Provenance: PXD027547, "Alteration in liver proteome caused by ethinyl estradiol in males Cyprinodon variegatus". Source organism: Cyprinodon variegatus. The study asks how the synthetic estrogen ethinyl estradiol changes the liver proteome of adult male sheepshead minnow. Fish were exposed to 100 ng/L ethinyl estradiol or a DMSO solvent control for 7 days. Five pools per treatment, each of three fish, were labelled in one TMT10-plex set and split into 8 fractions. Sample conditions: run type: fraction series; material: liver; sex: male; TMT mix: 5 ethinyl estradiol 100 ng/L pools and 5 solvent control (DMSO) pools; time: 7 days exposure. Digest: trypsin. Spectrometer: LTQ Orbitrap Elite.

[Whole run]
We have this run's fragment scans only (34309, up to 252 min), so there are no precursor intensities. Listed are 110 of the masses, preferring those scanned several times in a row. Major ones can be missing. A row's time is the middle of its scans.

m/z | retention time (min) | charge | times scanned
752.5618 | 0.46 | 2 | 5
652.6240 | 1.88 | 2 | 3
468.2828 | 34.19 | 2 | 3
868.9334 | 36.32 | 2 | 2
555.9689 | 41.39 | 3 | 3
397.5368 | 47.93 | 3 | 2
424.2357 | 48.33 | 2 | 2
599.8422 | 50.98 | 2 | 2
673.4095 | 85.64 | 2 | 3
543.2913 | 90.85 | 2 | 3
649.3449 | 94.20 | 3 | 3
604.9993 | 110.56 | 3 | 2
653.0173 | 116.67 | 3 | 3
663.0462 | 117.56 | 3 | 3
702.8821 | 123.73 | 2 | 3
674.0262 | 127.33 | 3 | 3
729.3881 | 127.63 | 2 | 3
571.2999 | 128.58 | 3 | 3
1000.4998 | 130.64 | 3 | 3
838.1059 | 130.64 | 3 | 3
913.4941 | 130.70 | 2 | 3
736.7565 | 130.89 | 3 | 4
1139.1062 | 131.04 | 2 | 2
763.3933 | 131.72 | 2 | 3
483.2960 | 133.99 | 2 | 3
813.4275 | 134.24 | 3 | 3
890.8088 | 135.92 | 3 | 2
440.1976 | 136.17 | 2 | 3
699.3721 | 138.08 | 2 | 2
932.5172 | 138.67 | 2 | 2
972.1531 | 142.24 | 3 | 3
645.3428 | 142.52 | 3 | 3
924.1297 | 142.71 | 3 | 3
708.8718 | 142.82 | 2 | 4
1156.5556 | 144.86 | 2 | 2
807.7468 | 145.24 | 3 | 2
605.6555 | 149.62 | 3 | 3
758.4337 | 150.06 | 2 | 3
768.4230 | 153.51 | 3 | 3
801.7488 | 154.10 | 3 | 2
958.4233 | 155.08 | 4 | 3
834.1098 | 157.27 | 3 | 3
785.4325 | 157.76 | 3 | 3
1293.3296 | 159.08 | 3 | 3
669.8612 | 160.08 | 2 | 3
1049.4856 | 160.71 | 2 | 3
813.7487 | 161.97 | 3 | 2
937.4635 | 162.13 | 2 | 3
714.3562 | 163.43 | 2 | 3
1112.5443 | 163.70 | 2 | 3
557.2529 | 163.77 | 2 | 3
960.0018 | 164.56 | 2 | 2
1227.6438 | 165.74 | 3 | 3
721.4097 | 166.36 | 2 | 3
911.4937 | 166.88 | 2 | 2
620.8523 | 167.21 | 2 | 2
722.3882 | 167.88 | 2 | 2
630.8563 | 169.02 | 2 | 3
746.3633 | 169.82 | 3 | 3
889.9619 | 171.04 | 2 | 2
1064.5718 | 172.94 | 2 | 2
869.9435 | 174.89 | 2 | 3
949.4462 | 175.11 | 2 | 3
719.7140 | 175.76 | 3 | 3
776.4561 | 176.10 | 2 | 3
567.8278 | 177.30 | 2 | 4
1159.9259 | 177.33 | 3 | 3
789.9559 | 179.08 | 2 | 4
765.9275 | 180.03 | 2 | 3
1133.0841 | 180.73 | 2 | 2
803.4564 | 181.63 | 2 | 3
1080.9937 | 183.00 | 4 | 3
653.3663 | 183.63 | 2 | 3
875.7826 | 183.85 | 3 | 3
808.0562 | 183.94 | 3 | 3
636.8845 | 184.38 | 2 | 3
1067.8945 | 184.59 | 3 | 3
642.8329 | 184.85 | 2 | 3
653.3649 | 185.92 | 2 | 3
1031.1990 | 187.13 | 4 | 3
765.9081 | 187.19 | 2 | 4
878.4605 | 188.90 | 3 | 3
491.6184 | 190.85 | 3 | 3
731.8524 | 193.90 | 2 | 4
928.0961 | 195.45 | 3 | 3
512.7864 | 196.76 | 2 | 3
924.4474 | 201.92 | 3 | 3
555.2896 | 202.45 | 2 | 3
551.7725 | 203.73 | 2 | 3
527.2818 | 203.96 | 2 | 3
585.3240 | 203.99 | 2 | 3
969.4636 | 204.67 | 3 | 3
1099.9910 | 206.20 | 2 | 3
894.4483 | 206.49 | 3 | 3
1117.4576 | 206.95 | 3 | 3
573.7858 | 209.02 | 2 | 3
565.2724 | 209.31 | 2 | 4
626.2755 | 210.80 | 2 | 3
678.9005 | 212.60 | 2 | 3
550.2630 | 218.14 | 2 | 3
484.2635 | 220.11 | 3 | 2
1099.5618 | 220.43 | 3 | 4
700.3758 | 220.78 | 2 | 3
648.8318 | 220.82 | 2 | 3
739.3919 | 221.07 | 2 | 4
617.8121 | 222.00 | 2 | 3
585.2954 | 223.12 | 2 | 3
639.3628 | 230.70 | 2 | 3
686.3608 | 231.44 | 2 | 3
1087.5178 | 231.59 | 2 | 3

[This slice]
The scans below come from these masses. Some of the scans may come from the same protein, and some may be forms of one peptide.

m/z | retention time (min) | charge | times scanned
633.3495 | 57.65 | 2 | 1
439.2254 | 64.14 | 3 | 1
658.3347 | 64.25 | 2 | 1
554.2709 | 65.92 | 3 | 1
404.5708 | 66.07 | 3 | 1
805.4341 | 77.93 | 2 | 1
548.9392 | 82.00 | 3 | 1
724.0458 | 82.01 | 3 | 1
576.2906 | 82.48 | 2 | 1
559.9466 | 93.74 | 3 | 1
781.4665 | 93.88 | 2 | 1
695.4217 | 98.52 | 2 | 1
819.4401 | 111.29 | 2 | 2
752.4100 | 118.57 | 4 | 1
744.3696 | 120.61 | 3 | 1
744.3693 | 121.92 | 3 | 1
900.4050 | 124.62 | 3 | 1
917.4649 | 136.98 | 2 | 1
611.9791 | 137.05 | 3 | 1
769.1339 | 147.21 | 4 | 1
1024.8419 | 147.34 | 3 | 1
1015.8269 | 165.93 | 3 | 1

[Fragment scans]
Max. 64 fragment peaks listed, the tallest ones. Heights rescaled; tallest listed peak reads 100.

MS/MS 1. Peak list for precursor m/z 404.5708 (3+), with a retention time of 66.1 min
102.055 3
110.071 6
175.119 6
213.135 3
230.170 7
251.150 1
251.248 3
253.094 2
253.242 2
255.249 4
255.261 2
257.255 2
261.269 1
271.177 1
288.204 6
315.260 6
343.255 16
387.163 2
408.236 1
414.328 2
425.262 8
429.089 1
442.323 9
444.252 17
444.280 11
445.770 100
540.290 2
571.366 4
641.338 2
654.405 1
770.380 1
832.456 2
Fragment matches: 175.12 (y1 +R), 288.20 (y2 +L), 425.26 (y3 +H), 213.14 (y3(2+)), 540.29 (y4 +D), 641.34 (y5 +T), 770.38 (y6 +E), 343.26 (b1 +(+229.16)-L), 442.32 (b2 +V), 571.37 (b3 +E), 271.18 (y2-NH3), 408.24 (y3-NH3), 654.41 (b4-H2O), 315.26 (a1), 414.33 (a2), 102.06 (Imm-E), 110.07 (Imm-H), 230.17 (cleaved tag)
Leading candidate: (+229.16)-LVETDHLR
Match confidence: high
Protein: 1,4-alpha-glucan branching enzyme (A0A3Q2GR33)

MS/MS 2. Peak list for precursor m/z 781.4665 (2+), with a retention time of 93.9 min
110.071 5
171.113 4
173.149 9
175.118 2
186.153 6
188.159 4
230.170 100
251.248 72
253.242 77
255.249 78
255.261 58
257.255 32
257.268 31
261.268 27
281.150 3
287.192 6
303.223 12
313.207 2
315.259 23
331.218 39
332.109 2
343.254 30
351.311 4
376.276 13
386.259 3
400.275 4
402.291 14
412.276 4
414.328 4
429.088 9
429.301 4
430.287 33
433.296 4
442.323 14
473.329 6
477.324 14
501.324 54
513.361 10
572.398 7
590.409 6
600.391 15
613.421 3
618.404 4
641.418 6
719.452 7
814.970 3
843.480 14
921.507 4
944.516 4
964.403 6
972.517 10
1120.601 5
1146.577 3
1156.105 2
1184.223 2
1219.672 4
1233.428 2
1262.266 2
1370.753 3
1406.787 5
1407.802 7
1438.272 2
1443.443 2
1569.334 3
Fragment matches: 376.28 (y1 +K(+229.16)), 477.32 (y2 +T), 590.41 (y3 +I), 719.45 (y4 +E), 921.51 (y6 +SD), 1120.60 (y8 +AQ), 1219.67 (y9 +V), 343.25 (b1 +(+229.16)-I), 442.32 (b2 +V), 513.36 (b3 +A), 641.42 (b4 +Q), 843.48 (b6 +SD), 972.52 (b7 +E), 572.40 (y3-H2O), 315.26 (a1), 414.33 (a2), 613.42 (a4), 230.17 (cleaved tag)
Leading candidate: (+229.16)-IVAQSDEITK(+229.16)
Match confidence: high
Protein: Calcium binding and coiled-coil domain 2 (A0A3Q2E2Y1)

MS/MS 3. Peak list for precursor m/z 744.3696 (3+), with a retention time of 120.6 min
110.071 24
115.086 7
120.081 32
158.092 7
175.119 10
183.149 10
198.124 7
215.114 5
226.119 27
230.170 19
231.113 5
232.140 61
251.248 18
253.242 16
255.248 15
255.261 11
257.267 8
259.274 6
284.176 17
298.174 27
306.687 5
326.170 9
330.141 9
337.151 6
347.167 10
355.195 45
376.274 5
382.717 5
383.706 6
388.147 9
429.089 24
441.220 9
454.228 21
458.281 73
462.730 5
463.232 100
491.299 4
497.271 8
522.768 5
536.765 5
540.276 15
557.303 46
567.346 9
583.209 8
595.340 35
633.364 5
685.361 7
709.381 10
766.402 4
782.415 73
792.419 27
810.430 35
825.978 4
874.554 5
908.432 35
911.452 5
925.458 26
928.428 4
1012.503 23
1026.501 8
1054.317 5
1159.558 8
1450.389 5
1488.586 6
Fragment matches: 175.12 (y1 +R), 232.14 (y2 +G), 347.17 (y3 +N(+0.98)), 557.30 (y5 +PL), 685.36 (y6 +Q), 782.42 (y7 +P), 911.45 (y8 +E), 1012.50 (y9 +T), 458.28 (b2 +(+229.16)-LD), 595.34 (b3 +H), 298.17 (b3(2+)), 709.38 (b4 +N), 355.20 (b4(2+)), 810.43 (b5 +T), 925.46 (b6 +D), 463.23 (b6(2+)), 536.77 (b7(2+) +F), 158.09 (y1-NH3), 215.11 (y2-NH3), 330.14 (y3-NH3), 540.28 (y5-NH3), 792.42 (b5-H2O), 908.43 (b6-NH3), 454.23 (b6-H2O(2+)), 567.35 (a3), 198.12 (internal PQ-CO), 226.12 (internal PQ), 326.17 (internal PLN(+0.98)), 110.07 (Imm-H), 120.08 (Imm-F), 230.17 (cleaved tag)
Leading candidate: (+229.16)-LDHNTDFFTEPQPLN(+0.98)GR
Match confidence: high
Protein: 1,4-alpha-glucan branching enzyme (A0A3Q2GR33)

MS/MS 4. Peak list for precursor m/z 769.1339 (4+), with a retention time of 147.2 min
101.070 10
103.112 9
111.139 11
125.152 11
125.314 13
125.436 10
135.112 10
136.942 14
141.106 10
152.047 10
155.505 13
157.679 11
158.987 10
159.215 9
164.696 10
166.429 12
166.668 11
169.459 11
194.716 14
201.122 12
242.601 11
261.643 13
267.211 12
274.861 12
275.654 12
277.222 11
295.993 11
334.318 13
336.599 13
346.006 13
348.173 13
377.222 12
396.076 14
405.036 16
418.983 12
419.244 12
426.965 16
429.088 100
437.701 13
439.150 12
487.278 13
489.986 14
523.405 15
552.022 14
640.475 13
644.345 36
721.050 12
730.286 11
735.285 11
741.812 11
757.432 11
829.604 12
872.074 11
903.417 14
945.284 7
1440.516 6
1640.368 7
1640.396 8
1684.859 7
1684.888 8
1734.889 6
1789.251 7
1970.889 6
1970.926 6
Fragment matches: 903.42 (y8), 644.35 (b4), 757.43 (b5 +L), 101.07 (Imm-Q)
Leading candidate: (+229.16)-AVEDLLAQMSRPEVDAQSDEPNSVSR selected as M+1
Match confidence: low
Protein: Somatostatin-2 (A0A3Q2C7A0), if the peptide is right

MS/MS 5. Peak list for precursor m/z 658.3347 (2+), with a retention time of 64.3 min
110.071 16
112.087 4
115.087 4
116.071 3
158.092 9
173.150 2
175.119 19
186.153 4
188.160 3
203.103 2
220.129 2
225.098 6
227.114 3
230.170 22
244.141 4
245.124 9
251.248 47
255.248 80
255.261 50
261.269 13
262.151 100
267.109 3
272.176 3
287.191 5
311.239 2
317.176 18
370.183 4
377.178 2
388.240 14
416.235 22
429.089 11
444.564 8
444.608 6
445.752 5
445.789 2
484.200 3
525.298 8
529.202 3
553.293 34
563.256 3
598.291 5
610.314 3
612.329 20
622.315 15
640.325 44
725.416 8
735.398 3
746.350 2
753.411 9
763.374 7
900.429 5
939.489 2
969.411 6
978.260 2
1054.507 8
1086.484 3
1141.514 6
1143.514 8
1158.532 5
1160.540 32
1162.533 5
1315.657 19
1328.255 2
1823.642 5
Fragment matches: 175.12 (y1 +R), 262.15 (y2 +S), 377.18 (y3 +D), 563.26 (y4 +W), 763.37 (y6 +SL), 900.43 (y7 +H), 287.19 (b1 +(+229.16)-G), 416.24 (b2 +E), 553.29 (b3 +H), 640.33 (b4 +S), 753.41 (b5 +L), 939.49 (b6 +W), 1054.51 (b7 +D), 158.09 (y1-NH3), 244.14 (y2-H2O), 245.12 (y2-NH3), 746.35 (y6-NH3), 622.32 (b4-H2O), 735.40 (b5-H2O), 388.24 (a2), 525.30 (a3), 612.33 (a4), 725.42 (a5), 1315.66 (precursor), 225.10 (internal HS), 267.11 (internal EH), 110.07 (Imm-H), 112.09 (Imm-R-NH3), 230.17 (cleaved tag)
Leading candidate: (+229.16)-GEHSLWDSR
Match confidence: high
Protein: 1,4-alpha-glucan branching enzyme (A0A3Q2GR33)

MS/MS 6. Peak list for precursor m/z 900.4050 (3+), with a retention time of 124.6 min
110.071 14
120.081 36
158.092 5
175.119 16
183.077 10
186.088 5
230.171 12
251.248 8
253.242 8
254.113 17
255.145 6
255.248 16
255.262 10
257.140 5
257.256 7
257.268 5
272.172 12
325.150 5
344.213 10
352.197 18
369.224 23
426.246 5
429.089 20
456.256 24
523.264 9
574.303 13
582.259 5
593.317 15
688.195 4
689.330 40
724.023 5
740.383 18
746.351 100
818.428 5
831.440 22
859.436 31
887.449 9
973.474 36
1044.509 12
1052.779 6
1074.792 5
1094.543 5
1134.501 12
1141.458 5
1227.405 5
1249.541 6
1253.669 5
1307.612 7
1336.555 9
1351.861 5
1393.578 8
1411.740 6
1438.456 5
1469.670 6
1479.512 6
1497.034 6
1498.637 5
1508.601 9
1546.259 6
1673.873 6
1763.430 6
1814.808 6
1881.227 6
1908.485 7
Fragment matches: 175.12 (y1 +R), 272.17 (y2 +P), 369.22 (y3 +P), 456.26 (y4 +S), 593.32 (y5 +H), 740.38 (y6 +F), 887.45 (y7 +F), 1249.54 (y10 +DSC(+57.02)), 344.21 (b1 +(+229.16)-N), 574.30 (b3 +TE), 689.33 (b4 +D), 746.35 (b5 +G), 859.44 (b6 +L), 973.47 (b7 +N), 1044.51 (b8 +A), 158.09 (y1-NH3), 255.15 (y2-NH3), 352.20 (y3-NH3), 831.44 (a6), 186.09 (internal NA), 110.07 (Imm-H), 120.08 (Imm-F), 230.17 (cleaved tag)
Leading candidate: (+229.16)-NTEDGLNAFDGSDSC(+57.02)FFHSPPR
Match confidence: high
Protein: 1,4-alpha-glucan branching enzyme (A0A3Q2GR33)

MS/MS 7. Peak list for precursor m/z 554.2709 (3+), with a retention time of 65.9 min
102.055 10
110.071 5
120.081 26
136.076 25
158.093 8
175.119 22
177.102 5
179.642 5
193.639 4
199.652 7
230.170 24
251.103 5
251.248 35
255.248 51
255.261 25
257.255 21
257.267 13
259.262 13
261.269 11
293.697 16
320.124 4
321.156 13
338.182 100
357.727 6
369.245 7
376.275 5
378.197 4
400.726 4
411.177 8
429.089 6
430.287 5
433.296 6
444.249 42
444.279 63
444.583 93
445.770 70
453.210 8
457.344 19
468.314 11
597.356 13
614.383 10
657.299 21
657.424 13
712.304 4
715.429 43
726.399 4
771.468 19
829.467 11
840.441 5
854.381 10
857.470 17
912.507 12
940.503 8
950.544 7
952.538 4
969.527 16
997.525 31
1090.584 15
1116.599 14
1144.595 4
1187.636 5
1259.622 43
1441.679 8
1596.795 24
Fragment matches: 175.12 (y1 +R), 338.18 (y2 +Y), 453.21 (y3 +D), 657.30 (y5 +GF), 193.64 (b1(2+) +(+229.16)-R), 614.38 (b3 +VE), 400.73 (b5(2+) +EG), 857.47 (b6 +G), 158.09 (y1-NH3), 321.16 (y2-NH3), 854.38 (y8-CH4SO), 468.31 (b2-NH3), 597.36 (b3-NH3), 726.40 (b4-NH3), 840.44 (b6-NH3), 940.50 (b7-CH4SO), 997.53 (b8-CH4SO), 1144.60 (b9-CH4SO), 1259.62 (b10-CH4SO), 457.34 (a2), 829.47 (a6), 320.12 (internal GFD), 102.06 (Imm-E), 120.08 (Imm-F), 136.08 (Imm-Y), 230.17 (cleaved tag)
Leading candidate: (+229.16)-RVEEGGM(+15.99)GFDYR
Match confidence: high
Protein: 1,4-alpha-glucan branching enzyme (A0A3Q2GR33)

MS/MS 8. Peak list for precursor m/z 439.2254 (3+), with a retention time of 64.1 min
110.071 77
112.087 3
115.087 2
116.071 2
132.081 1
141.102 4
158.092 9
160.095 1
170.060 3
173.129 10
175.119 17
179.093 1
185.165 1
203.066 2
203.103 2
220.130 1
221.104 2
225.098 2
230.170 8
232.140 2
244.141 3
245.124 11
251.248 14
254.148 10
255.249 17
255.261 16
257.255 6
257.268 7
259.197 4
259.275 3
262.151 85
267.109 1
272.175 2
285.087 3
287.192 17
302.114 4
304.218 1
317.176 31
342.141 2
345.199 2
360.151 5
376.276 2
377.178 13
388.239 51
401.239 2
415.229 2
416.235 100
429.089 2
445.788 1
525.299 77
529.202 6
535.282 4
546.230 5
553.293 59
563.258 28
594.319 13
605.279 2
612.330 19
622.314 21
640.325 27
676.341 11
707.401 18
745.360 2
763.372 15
The same neutral mass as scan 5, in a different charge state and at about the same time. Shared peaks include scan 5's b2, b3, b4, y1, y2, y3, y4 and y6.
Fragment matches: 175.12 (y1 +R), 262.15 (y2 +S), 377.18 (y3 +D), 563.26 (y4 +W), 676.34 (y5 +L), 763.37 (y6 +S), 287.19 (b1 +(+229.16)-G), 416.24 (b2 +E), 553.29 (b3 +H), 640.33 (b4 +S), 158.09 (y1-NH3), 244.14 (y2-H2O), 245.12 (y2-NH3), 360.15 (y3-NH3), 546.23 (y4-NH3), 745.36 (y6-H2O), 535.28 (b3-H2O), 622.31 (b4-H2O), 259.20 (a1), 388.24 (a2), 525.30 (a3), 612.33 (a4), 203.07 (internal DS), 225.10 (internal HS), 267.11 (internal EH), 302.11 (internal WD), 110.07 (Imm-H), 112.09 (Imm-R-NH3), 230.17 (cleaved tag)
Leading candidate: (+229.16)-GEHSLWDSR
Match confidence: high
Protein: 1,4-alpha-glucan branching enzyme (A0A3Q2GR33)

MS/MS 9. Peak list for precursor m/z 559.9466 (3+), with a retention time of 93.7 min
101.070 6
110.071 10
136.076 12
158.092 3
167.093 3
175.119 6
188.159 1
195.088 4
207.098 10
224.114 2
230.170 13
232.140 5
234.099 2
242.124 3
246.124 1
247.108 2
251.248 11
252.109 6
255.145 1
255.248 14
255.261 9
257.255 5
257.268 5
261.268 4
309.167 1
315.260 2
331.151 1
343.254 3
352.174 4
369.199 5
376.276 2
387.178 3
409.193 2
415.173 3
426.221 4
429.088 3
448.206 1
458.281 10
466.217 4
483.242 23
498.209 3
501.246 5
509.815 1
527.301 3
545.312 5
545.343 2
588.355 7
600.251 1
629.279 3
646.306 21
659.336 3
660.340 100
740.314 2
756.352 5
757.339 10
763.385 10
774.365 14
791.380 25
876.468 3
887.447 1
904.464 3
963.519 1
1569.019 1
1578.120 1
Fragment matches: 175.12 (y1 +R), 232.14 (y2 +G), 369.20 (y3 +H), 426.22 (y4 +G), 483.24 (y5 +G), 242.12 (y5(2+)), 646.31 (y6 +Y), 774.37 (y7 +Q), 887.45 (y8 +L), 343.25 (b1 +(+229.16)-L), 458.28 (b2 +D), 545.31 (b3 +S), 660.34 (b4 +D), 791.38 (b5 +M), 904.46 (b6 +L), 158.09 (y1-NH3), 352.17 (y3-NH3), 409.19 (y4-NH3), 466.22 (y5-NH3), 629.28 (y6-NH3), 757.34 (y7-NH3), 527.30 (b3-H2O), 315.26 (a1), 763.39 (a5), 876.47 (a6), 167.09 (internal GH-CO), 195.09 (internal GH), 252.11 (internal GGH), 415.17 (internal YGGH), 101.07 (Imm-Q), 110.07 (Imm-H), 136.08 (Imm-Y), 230.17 (cleaved tag)
Leading candidate: (+229.16)-LDSDMLQYGGHGR
Match confidence: high
Protein: 1,4-alpha-glucan branching enzyme (A0A3Q2GR33)

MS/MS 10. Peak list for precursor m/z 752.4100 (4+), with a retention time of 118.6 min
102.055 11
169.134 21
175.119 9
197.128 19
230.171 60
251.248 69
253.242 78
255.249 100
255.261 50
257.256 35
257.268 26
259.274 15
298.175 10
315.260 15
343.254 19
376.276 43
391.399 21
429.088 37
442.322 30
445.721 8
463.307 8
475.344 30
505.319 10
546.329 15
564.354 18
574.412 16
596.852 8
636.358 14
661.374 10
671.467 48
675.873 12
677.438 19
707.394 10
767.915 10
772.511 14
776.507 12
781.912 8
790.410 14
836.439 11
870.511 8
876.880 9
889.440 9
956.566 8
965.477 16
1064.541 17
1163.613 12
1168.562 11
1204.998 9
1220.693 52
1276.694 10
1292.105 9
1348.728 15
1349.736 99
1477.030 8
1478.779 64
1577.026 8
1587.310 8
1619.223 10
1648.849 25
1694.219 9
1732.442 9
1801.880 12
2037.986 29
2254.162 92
Fragment matches: 376.28 (y1 +K(+229.16)), 475.34 (y2 +V), 574.41 (y3 +V), 671.47 (y4 +P), 772.51 (y5 +T), 546.33 (b5(2+)), 1220.69 (b6 +E), 1349.74 (b7 +E), 1478.78 (b8 +E), 790.41 (b9(2+) +T), 1648.85 (b10-H2O), 889.44 (b11-H2O(2+)), 298.18 (internal PVT), 102.06 (Imm-E), 230.17 (cleaved tag)
Leading candidate: (+229.16)-K(+229.16)FEEVEEETSEQDPVTPVVK(+229.16)
Match confidence: high
Protein: Nucleolar protein 58 (A0A3Q2CV37)

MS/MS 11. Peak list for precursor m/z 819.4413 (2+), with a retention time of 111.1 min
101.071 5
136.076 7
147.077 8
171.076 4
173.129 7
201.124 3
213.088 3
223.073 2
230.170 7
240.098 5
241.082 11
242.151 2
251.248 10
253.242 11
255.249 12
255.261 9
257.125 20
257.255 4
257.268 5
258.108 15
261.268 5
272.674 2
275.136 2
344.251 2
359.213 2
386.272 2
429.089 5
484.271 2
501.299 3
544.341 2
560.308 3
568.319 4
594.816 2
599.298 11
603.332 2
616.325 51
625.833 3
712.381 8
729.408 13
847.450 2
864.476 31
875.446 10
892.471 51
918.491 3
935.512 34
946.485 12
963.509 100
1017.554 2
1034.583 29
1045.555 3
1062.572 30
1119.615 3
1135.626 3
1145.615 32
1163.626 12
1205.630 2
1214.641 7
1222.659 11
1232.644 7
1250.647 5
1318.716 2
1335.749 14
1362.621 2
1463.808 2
Fragment matches: 147.08 (y1 +Q), 275.14 (y2 +Q), 386.27 (b1 +(+229.16)-R), 501.30 (b2 +D), 616.33 (b3 +D), 729.41 (b4 +L), 892.47 (b5 +Y), 963.51 (b6 +A), 1062.57 (b7 +V), 1163.63 (b8 +T), 1250.65 (b9 +S), 625.83 (b9(2+)), 257.13 (y2-H2O), 258.11 (y2-NH3), 484.27 (b2-NH3), 599.30 (b3-NH3), 712.38 (b4-NH3), 875.45 (b5-NH3), 946.49 (b6-NH3), 1045.56 (b7-NH3), 1145.62 (b8-H2O), 1232.64 (b9-H2O), 864.48 (a5), 935.51 (a6), 1034.58 (a7), 1135.63 (a8), 1222.66 (a9), 173.13 (internal VT-CO), 201.12 (internal VT), 242.15 (internal LQ), 101.07 (Imm-Q), 136.08 (Imm-Y), 230.17 (cleaved tag)
Leading candidate: (+229.16)-RDDLYAVTSLQQ
Match confidence: high
Protein: omega-amidase (A0A3Q2FXU1)

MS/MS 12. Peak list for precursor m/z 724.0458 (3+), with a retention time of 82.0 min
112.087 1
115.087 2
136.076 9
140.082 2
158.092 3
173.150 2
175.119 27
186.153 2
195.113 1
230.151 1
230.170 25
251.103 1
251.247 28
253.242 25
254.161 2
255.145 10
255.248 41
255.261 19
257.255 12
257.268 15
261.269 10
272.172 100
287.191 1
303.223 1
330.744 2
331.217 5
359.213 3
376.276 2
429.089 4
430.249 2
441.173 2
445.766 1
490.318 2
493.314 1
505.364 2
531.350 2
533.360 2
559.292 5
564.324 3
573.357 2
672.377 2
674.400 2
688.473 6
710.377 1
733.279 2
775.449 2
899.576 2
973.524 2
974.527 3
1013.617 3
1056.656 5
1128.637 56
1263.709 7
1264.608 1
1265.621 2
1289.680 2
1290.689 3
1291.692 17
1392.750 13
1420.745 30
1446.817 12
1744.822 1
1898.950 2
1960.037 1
Fragment matches: 175.12 (y1 +R), 272.17 (y2 +P), 331.22 (b1 +(+229.16)-T), 688.47 (b2 +K(+229.16)), 899.58 (b5 +PGG), 1013.62 (b6 +N), 1128.64 (b7 +D), 1291.69 (b8 +Y), 1420.75 (b9 +E), 1898.95 (b13), 158.09 (y1-NH3), 254.16 (y2-H2O), 255.15 (y2-NH3), 303.22 (a1), 1263.71 (a8), 1392.75 (a9), 251.10 (internal YS), 441.17 (internal PGGND), 112.09 (Imm-R-NH3), 136.08 (Imm-Y), 230.17 (cleaved tag)
Leading candidate: (+229.16)-TK(+229.16)PGGNDYEIYSDPR
Match confidence: high
Protein: Phosphomannomutase (A0A3Q2DTR4)

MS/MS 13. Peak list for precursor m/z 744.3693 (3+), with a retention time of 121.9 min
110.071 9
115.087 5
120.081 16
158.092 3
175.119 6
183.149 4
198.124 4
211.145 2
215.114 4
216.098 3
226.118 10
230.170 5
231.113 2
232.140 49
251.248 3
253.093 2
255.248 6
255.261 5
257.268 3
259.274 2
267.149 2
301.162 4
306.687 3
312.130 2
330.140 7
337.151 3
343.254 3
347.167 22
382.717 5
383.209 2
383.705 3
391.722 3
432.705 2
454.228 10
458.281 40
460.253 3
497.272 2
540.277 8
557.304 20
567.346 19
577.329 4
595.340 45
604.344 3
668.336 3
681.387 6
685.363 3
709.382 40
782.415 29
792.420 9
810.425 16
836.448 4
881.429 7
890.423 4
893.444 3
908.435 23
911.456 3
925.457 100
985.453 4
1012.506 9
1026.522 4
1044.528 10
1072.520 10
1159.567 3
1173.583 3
Same precursor as scan 3. Shared peaks include that scan's y1, y2, y3, y5, y6, y7, y8 and y9.
Fragment matches: 175.12 (y1 +R), 232.14 (y2 +G), 347.17 (y3 +N(+0.98)), 460.25 (y4 +L), 557.30 (y5 +P), 685.36 (y6 +Q), 782.42 (y7 +P), 911.46 (y8 +E), 1012.51 (y9 +T), 1159.57 (y10 +F), 343.25 (b1 +(+229.16)-L), 458.28 (b2 +D), 595.34 (b3 +H), 709.38 (b4 +N), 810.43 (b5 +T), 925.46 (b6 +D), 1072.52 (b7 +F), 158.09 (y1-NH3), 215.11 (y2-NH3), 330.14 (y3-NH3), 540.28 (y5-NH3), 668.34 (y6-NH3), 893.44 (y8-H2O), 577.33 (b3-H2O), 792.42 (b5-H2O), 908.44 (b6-NH3), 454.23 (b6-H2O(2+)), 567.35 (a3), 681.39 (a4), 1044.53 (a7), 183.15 (internal PL-CO), 198.12 (internal PQ-CO), 211.15 (internal PL), 216.10 (internal NT), 226.12 (internal PQ), 253.09 (internal DH), 110.07 (Imm-H), 120.08 (Imm-F), 230.17 (cleaved tag)
Leading candidate: (+229.16)-LDHNTDFFTEPQPLN(+0.98)GR
Match confidence: high
Protein: 1,4-alpha-glucan branching enzyme (A0A3Q2GR33)

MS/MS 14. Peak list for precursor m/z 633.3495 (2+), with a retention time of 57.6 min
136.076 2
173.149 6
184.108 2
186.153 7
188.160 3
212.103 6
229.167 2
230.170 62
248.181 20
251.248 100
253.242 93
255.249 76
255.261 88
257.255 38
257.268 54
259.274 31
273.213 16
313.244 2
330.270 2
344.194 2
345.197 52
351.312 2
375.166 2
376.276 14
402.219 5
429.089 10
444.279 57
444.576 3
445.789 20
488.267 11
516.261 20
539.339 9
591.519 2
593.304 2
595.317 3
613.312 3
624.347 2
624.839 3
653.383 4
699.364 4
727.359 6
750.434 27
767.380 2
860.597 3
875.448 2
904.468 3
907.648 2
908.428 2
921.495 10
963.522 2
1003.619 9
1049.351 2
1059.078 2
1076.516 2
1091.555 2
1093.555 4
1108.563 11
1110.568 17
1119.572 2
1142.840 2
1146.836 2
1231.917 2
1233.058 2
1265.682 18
Fragment matches: 376.28 (y1 +K(+229.16)), 539.34 (y2 +Y), 653.38 (y3 +N), 750.43 (y4 +P), 921.50 (y6 +GN), 345.20 (b1 +(+229.16)-N(+0.98)), 402.22 (b2 +G), 516.26 (b3 +N), 613.31 (b4 +P), 727.36 (b5 +N), 904.47 (y6-NH3), 488.27 (a3), 699.36 (a5), 624.35 (precursor-H2O(2+)), 624.84 (precursor-NH3(2+)), 1265.68 (precursor), 136.08 (Imm-Y), 230.17 (cleaved tag)
Leading candidate: (+229.16)-N(+0.98)GNPNYK(+229.16)
Match confidence: high
Protein: Thioredoxin domain-containing protein 12 (A0A3Q2D0S1)

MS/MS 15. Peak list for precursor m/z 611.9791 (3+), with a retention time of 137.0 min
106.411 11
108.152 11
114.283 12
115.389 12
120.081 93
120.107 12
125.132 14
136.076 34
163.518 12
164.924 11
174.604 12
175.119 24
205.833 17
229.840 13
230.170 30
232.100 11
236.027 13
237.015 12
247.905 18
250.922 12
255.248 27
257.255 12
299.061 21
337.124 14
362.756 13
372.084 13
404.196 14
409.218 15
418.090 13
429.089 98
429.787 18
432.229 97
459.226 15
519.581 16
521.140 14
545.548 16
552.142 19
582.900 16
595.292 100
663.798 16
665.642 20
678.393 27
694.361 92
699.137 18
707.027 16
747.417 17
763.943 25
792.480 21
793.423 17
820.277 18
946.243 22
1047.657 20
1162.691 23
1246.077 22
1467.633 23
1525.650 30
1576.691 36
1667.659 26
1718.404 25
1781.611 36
Fragment matches: 175.12 (y1 +R), 409.22 (y3 +AY), 678.39 (y6 +GLV), 793.42 (y7 +N(+0.98)), 432.23 (b2 +(+229.16)-SD), 595.29 (b3 +Y), 694.36 (b4 +V), 120.08 (Imm-F), 136.08 (Imm-Y), 230.17 (cleaved tag)
Leading candidate: (+229.16)-SDYVFAEN(+0.98)GLVAYR
Match confidence: low
Protein: Phosphomannomutase (A0A3Q2DTR4), if the peptide is right

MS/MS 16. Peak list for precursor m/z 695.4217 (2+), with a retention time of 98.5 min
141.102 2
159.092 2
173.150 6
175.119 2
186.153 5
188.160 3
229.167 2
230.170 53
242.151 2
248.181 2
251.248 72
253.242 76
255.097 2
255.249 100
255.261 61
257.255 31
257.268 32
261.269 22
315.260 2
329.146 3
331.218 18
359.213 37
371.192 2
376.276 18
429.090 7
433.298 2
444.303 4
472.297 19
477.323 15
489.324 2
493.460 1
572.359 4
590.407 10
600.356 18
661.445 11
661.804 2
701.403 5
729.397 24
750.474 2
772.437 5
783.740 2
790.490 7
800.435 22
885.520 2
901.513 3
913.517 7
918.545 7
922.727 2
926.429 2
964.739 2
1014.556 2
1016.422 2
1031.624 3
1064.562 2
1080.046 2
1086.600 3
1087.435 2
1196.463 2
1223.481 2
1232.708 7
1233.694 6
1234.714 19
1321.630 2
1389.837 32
Fragment matches: 376.28 (y1 +K(+229.16)), 477.32 (y2 +T), 590.41 (y3 +L), 661.45 (y4 +A), 790.49 (y5 +E), 918.55 (y6 +Q), 1031.62 (y7 +L), 359.21 (b1 +(+229.16)-E), 472.30 (b2 +L), 600.36 (b3 +Q), 729.40 (b4 +E), 800.44 (b5 +A), 913.52 (b6 +L), 901.51 (y6-NH3), 331.22 (a1), 444.30 (a2), 572.36 (a3), 701.40 (a4), 772.44 (a5), 885.52 (a6), 1389.84 (precursor), 329.15 (internal QEA), 371.19 (internal LQE), 230.17 (cleaved tag)
Leading candidate: (+229.16)-ELQEALTK(+229.16)
Match confidence: high
Protein: Calcium binding and coiled-coil domain 2 (A0A3Q2E2Y1)

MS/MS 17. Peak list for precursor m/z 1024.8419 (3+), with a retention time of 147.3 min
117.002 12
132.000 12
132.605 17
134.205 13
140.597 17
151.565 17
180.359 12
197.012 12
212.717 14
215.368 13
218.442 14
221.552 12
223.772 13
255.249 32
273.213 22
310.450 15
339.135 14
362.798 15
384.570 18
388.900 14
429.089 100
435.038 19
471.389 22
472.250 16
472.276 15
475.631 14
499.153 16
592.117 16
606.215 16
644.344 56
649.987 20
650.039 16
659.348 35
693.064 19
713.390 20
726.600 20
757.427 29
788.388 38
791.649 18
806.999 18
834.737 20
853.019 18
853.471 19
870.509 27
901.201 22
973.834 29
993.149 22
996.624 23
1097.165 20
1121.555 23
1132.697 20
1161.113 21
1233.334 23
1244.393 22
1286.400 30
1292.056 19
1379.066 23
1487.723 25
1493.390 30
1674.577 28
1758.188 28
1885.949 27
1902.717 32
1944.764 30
Fragment matches: 659.35 (y6), 788.39 (y7 +E), 644.34 (b4), 757.43 (b5 +L), 870.51 (b6 +L), 713.39 (b11-H2O(2+)), 273.21 (a1)
Leading candidate: (+229.16)-AVEDLLAQMSRPEVDAQSDEPNSVSR
Match confidence: low
Protein: Somatostatin-2 (A0A3Q2C7A0), if the peptide is right

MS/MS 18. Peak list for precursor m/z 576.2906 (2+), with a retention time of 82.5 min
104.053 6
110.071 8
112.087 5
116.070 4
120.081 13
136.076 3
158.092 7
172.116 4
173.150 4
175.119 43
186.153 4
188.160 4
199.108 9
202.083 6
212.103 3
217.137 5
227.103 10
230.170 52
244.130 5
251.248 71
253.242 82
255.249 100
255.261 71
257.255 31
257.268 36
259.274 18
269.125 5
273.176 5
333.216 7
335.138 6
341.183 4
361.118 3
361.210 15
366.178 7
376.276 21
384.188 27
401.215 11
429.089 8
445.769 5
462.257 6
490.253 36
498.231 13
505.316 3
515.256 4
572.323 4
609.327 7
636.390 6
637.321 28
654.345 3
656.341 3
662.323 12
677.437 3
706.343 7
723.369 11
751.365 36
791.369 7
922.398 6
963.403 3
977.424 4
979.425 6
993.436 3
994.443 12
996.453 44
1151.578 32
Fragment matches: 175.12 (y1 +R), 401.22 (y3 +PE), 515.26 (y4 +N), 662.32 (y5 +F), 791.37 (y6 +E), 361.21 (b1 +(+229.16)-M), 490.25 (b2 +E), 637.32 (b3 +F), 751.37 (b4 +N), 158.09 (y1-NH3), 384.19 (y3-NH3), 498.23 (y4-NH3), 333.22 (a1), 462.26 (a2), 609.33 (a3), 723.37 (a4), 1151.58 (precursor), 104.05 (Imm-M), 112.09 (Imm-R-NH3), 120.08 (Imm-F), 230.17 (cleaved tag)
Leading candidate: (+229.16)-MEFNPER
Match confidence: high
Protein: Lanosterol 14-alpha demethylase (A0A3Q2E4G2)

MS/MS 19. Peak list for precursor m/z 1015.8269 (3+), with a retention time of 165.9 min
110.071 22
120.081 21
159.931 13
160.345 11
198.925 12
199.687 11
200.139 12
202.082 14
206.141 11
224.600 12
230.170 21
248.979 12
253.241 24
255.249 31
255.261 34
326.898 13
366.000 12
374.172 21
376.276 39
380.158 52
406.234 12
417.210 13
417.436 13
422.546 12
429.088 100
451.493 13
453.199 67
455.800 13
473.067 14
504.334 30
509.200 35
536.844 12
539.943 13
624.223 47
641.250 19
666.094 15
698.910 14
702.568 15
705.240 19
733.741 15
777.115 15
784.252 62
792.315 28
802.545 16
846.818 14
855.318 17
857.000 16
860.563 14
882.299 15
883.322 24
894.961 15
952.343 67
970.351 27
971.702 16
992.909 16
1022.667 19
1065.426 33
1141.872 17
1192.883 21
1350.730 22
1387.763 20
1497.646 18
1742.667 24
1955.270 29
Fragment matches: 376.28 (y1 +K(+229.16)), 504.33 (y2 +Q), 380.16 (b3 +(+42.01)-AEH), 509.20 (b4 +E), 624.22 (b5 +D), 784.25 (b6 +C(+57.02)), 883.32 (b7 +V), 970.35 (b8 +S), 952.34 (b8-H2O), 1065.43 (b9-H2O), 374.17 (internal PEF), 110.07 (Imm-H), 120.08 (Imm-F), 230.17 (cleaved tag)
Leading candidate: (+42.01)-AEHEDC(+57.02)VSIPEFSNLLQTDSNLQK(+229.16)
Match confidence: fairly high
Protein: 1,4-alpha-glucan branching enzyme (A0A3Q2GR33)

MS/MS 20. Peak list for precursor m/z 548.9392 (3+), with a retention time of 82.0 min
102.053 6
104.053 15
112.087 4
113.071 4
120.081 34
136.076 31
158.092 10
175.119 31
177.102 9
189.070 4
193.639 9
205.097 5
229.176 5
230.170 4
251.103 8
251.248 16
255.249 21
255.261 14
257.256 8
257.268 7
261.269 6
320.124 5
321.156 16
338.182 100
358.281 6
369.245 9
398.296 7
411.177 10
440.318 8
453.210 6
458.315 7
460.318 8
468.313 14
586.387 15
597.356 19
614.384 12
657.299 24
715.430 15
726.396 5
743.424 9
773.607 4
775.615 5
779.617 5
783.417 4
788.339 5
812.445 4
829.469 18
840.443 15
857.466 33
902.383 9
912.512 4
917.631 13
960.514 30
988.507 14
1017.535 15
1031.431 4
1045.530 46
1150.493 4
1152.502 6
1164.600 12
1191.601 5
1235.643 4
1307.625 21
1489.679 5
Relative to scan 7, this peptide measures about 16.00 Da lighter. Shared peaks include scan 7's b1(2+), b3, b6, y1, y2, y3 and y5.
Fragment matches: 175.12 (y1 +R), 338.18 (y2 +Y), 453.21 (y3 +D), 657.30 (y5 +GF), 788.34 (y6 +M), 902.38 (y8 +GG), 1031.43 (y9 +E), 193.64 (b1(2+) +(+229.16)-R), 614.38 (b3 +VE), 743.42 (b4 +E), 857.47 (b6 +GG), 988.51 (b7 +M), 1045.53 (b8 +G), 1307.63 (b10 +FD), 158.09 (y1-NH3), 321.16 (y2-NH3), 468.31 (b2-NH3), 597.36 (b3-NH3), 726.40 (b4-NH3), 783.42 (b5-NH3), 840.44 (b6-NH3), 586.39 (a3), 715.43 (a4), 829.47 (a6), 960.51 (a7), 1017.54 (a8), 177.10 (internal GF-CO), 189.07 (internal GM), 205.10 (internal GF), 320.12 (internal GFD), 104.05 (Imm-M), 112.09 (Imm-R-NH3), 120.08 (Imm-F), 136.08 (Imm-Y), 230.17 (cleaved tag)
Leading candidate: (+229.16)-RVEEGGMGFDYR
Match confidence: high
Protein: 1,4-alpha-glucan branching enzyme (A0A3Q2GR33)

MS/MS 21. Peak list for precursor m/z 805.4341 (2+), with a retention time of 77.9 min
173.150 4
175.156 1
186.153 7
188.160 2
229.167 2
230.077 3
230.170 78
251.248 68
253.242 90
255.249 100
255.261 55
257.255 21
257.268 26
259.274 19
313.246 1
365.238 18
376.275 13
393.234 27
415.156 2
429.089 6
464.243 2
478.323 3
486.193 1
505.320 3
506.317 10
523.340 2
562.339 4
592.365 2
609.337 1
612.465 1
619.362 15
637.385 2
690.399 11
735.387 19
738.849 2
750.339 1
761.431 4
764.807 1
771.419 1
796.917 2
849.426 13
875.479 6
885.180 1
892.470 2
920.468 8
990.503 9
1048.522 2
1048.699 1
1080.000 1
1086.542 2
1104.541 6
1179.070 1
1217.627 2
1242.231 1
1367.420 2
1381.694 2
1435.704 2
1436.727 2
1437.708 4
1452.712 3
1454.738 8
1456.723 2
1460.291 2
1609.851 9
Fragment matches: 376.28 (y1 +K(+229.16)), 505.32 (y2 +E), 562.34 (y3 +G), 619.36 (y4 +G), 690.40 (y5 +A), 761.43 (y6 +A), 875.48 (y7 +N), 990.50 (y8 +D), 1104.54 (y9 +N), 1217.63 (y10 +L), 393.23 (b1 +(+229.16)-Y), 506.32 (b2 +L), 735.39 (b4 +ND), 849.43 (b5 +N), 920.47 (b6 +A), 1048.52 (b8 +AG), 1086.54 (y9-H2O), 365.24 (a1), 478.32 (a2), 592.37 (a3), 892.47 (a6), 796.92 (precursor-NH3(2+)), 1609.85 (precursor), 415.16 (internal NDNA), 230.17 (cleaved tag)
Leading candidate: (+229.16)-YLNDNAAGGEK(+229.16)
Match confidence: high
Protein: Lanosterol 14-alpha demethylase (A0A3Q2E4G2)

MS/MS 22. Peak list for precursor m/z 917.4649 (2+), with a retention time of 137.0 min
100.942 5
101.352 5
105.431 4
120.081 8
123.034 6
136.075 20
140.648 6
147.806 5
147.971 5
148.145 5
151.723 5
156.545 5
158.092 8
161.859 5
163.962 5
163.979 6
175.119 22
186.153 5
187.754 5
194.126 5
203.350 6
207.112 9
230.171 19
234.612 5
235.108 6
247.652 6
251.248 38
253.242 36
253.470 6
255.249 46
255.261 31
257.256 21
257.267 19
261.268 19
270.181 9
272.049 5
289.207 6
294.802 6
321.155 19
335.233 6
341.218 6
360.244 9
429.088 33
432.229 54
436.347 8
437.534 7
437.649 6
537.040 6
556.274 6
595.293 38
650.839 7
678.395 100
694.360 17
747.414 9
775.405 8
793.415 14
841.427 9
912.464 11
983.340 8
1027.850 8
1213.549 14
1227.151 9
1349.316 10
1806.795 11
Fragment matches: 175.12 (y1 +R), 678.40 (y6), 793.42 (y7 +N(+0.98)), 432.23 (b2 +(+229.16)-SD), 595.29 (b3 +Y), 694.36 (b4 +V), 841.43 (b5 +F), 912.46 (b6 +A), 1213.55 (b9 +EN(+0.98)G), 158.09 (y1-NH3), 321.16 (y2-NH3), 289.21 (a1), 270.18 (internal GLV), 341.22 (internal GLVA), 120.08 (Imm-F), 136.08 (Imm-Y), 230.17 (cleaved tag)
Leading candidate: (+229.16)-SDYVFAEN(+0.98)GLVAYR
Match confidence: fairly high
Protein: Phosphomannomutase (A0A3Q2DTR4)

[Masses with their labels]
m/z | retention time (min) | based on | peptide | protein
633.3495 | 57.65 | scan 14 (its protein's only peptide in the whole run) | (+229.16)-N(+0.98)GNPNYK(+229.16) | Thioredoxin domain-containing protein 12 (A0A3Q2D0S1) (rests on one peptide)
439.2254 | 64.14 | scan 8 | (+229.16)-GEHSLWDSR | 1,4-alpha-glucan branching enzyme (A0A3Q2GR33)
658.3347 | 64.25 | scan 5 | (+229.16)-GEHSLWDSR | 1,4-alpha-glucan branching enzyme (A0A3Q2GR33)
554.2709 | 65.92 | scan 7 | (+229.16)-RVEEGGM(+15.99)GFDYR | 1,4-alpha-glucan branching enzyme (A0A3Q2GR33)
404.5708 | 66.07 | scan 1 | (+229.16)-LVETDHLR | 1,4-alpha-glucan branching enzyme (A0A3Q2GR33)
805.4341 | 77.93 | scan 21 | (+229.16)-YLNDNAAGGEK(+229.16) | Lanosterol 14-alpha demethylase (A0A3Q2E4G2)
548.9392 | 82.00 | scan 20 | (+229.16)-RVEEGGMGFDYR | 1,4-alpha-glucan branching enzyme (A0A3Q2GR33)
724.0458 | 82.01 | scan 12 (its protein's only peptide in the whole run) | (+229.16)-TK(+229.16)PGGNDYEIYSDPR | Phosphomannomutase (A0A3Q2DTR4) (rests on one peptide)
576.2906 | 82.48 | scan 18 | (+229.16)-MEFNPER | Lanosterol 14-alpha demethylase (A0A3Q2E4G2)
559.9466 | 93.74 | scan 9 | (+229.16)-LDSDMLQYGGHGR | 1,4-alpha-glucan branching enzyme (A0A3Q2GR33)
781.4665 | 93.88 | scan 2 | (+229.16)-IVAQSDEITK(+229.16) | Calcium binding and coiled-coil domain 2 (A0A3Q2E2Y1)
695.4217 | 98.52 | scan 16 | (+229.16)-ELQEALTK(+229.16) | Calcium binding and coiled-coil domain 2 (A0A3Q2E2Y1)
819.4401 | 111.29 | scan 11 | (+229.16)-RDDLYAVTSLQQ | omega-amidase (A0A3Q2FXU1)
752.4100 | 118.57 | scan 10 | (+229.16)-K(+229.16)FEEVEEETSEQDPVTPVVK(+229.16) | Nucleolar protein 58 (A0A3Q2CV37)
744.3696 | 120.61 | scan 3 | (+229.16)-LDHNTDFFTEPQPLN(+0.98)GR | 1,4-alpha-glucan branching enzyme (A0A3Q2GR33)
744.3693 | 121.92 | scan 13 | (+229.16)-LDHNTDFFTEPQPLN(+0.98)GR | 1,4-alpha-glucan branching enzyme (A0A3Q2GR33)
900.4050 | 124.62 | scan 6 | (+229.16)-NTEDGLNAFDGSDSC(+57.02)FFHSPPR | 1,4-alpha-glucan branching enzyme (A0A3Q2GR33)
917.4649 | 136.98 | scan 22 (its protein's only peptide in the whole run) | (+229.16)-SDYVFAEN(+0.98)GLVAYR | Phosphomannomutase (A0A3Q2DTR4) (rests on one peptide)
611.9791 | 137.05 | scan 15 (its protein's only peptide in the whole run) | (+229.16)-SDYVFAEN(+0.98)GLVAYR (only a guess) | Phosphomannomutase (A0A3Q2DTR4), if the peptide is right (rests on one peptide)
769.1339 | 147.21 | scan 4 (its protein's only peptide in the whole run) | (+229.16)-AVEDLLAQMSRPEVDAQSDEPNSVSR selected as M+1 (uncertain) | Somatostatin-2 (A0A3Q2C7A0), if the peptide is right (rests on one peptide)
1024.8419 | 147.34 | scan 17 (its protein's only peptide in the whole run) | (+229.16)-AVEDLLAQMSRPEVDAQSDEPNSVSR (uncertain) | Somatostatin-2 (A0A3Q2C7A0), if the peptide is right (rests on one peptide)
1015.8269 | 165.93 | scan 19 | (+42.01)-AEHEDC(+57.02)VSIPEFSNLLQTDSNLQK(+229.16) | 1,4-alpha-glucan branching enzyme (A0A3Q2GR33)

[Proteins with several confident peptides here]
- Scans 1, 3, 5, 6, 7, 8, 9, 13, 19 and 20: 7 peptides of 1,4-alpha-glucan branching enzyme (A0A3Q2GR33). These scans cover residues 2-25, 280-310, 408-419, 554-561 and 635-664 of its 680 residues.
- Scans 2 and 16: 2 peptides of Calcium binding and coiled-coil domain 2 (A0A3Q2E2Y1). These scans cover residues 282-291 and 379-386 of its 592 residues.
- Scans 12 and 22: 2 peptides of Phosphomannomutase (A0A3Q2DTR4). These scans cover residues 67-80 and 214-228 of its 250 residues. Scan 15 may belong here too.
- Scans 18 and 21: 2 peptides of Lanosterol 14-alpha demethylase (A0A3Q2E4G2). These scans cover residues 415-432 of its 499 residues.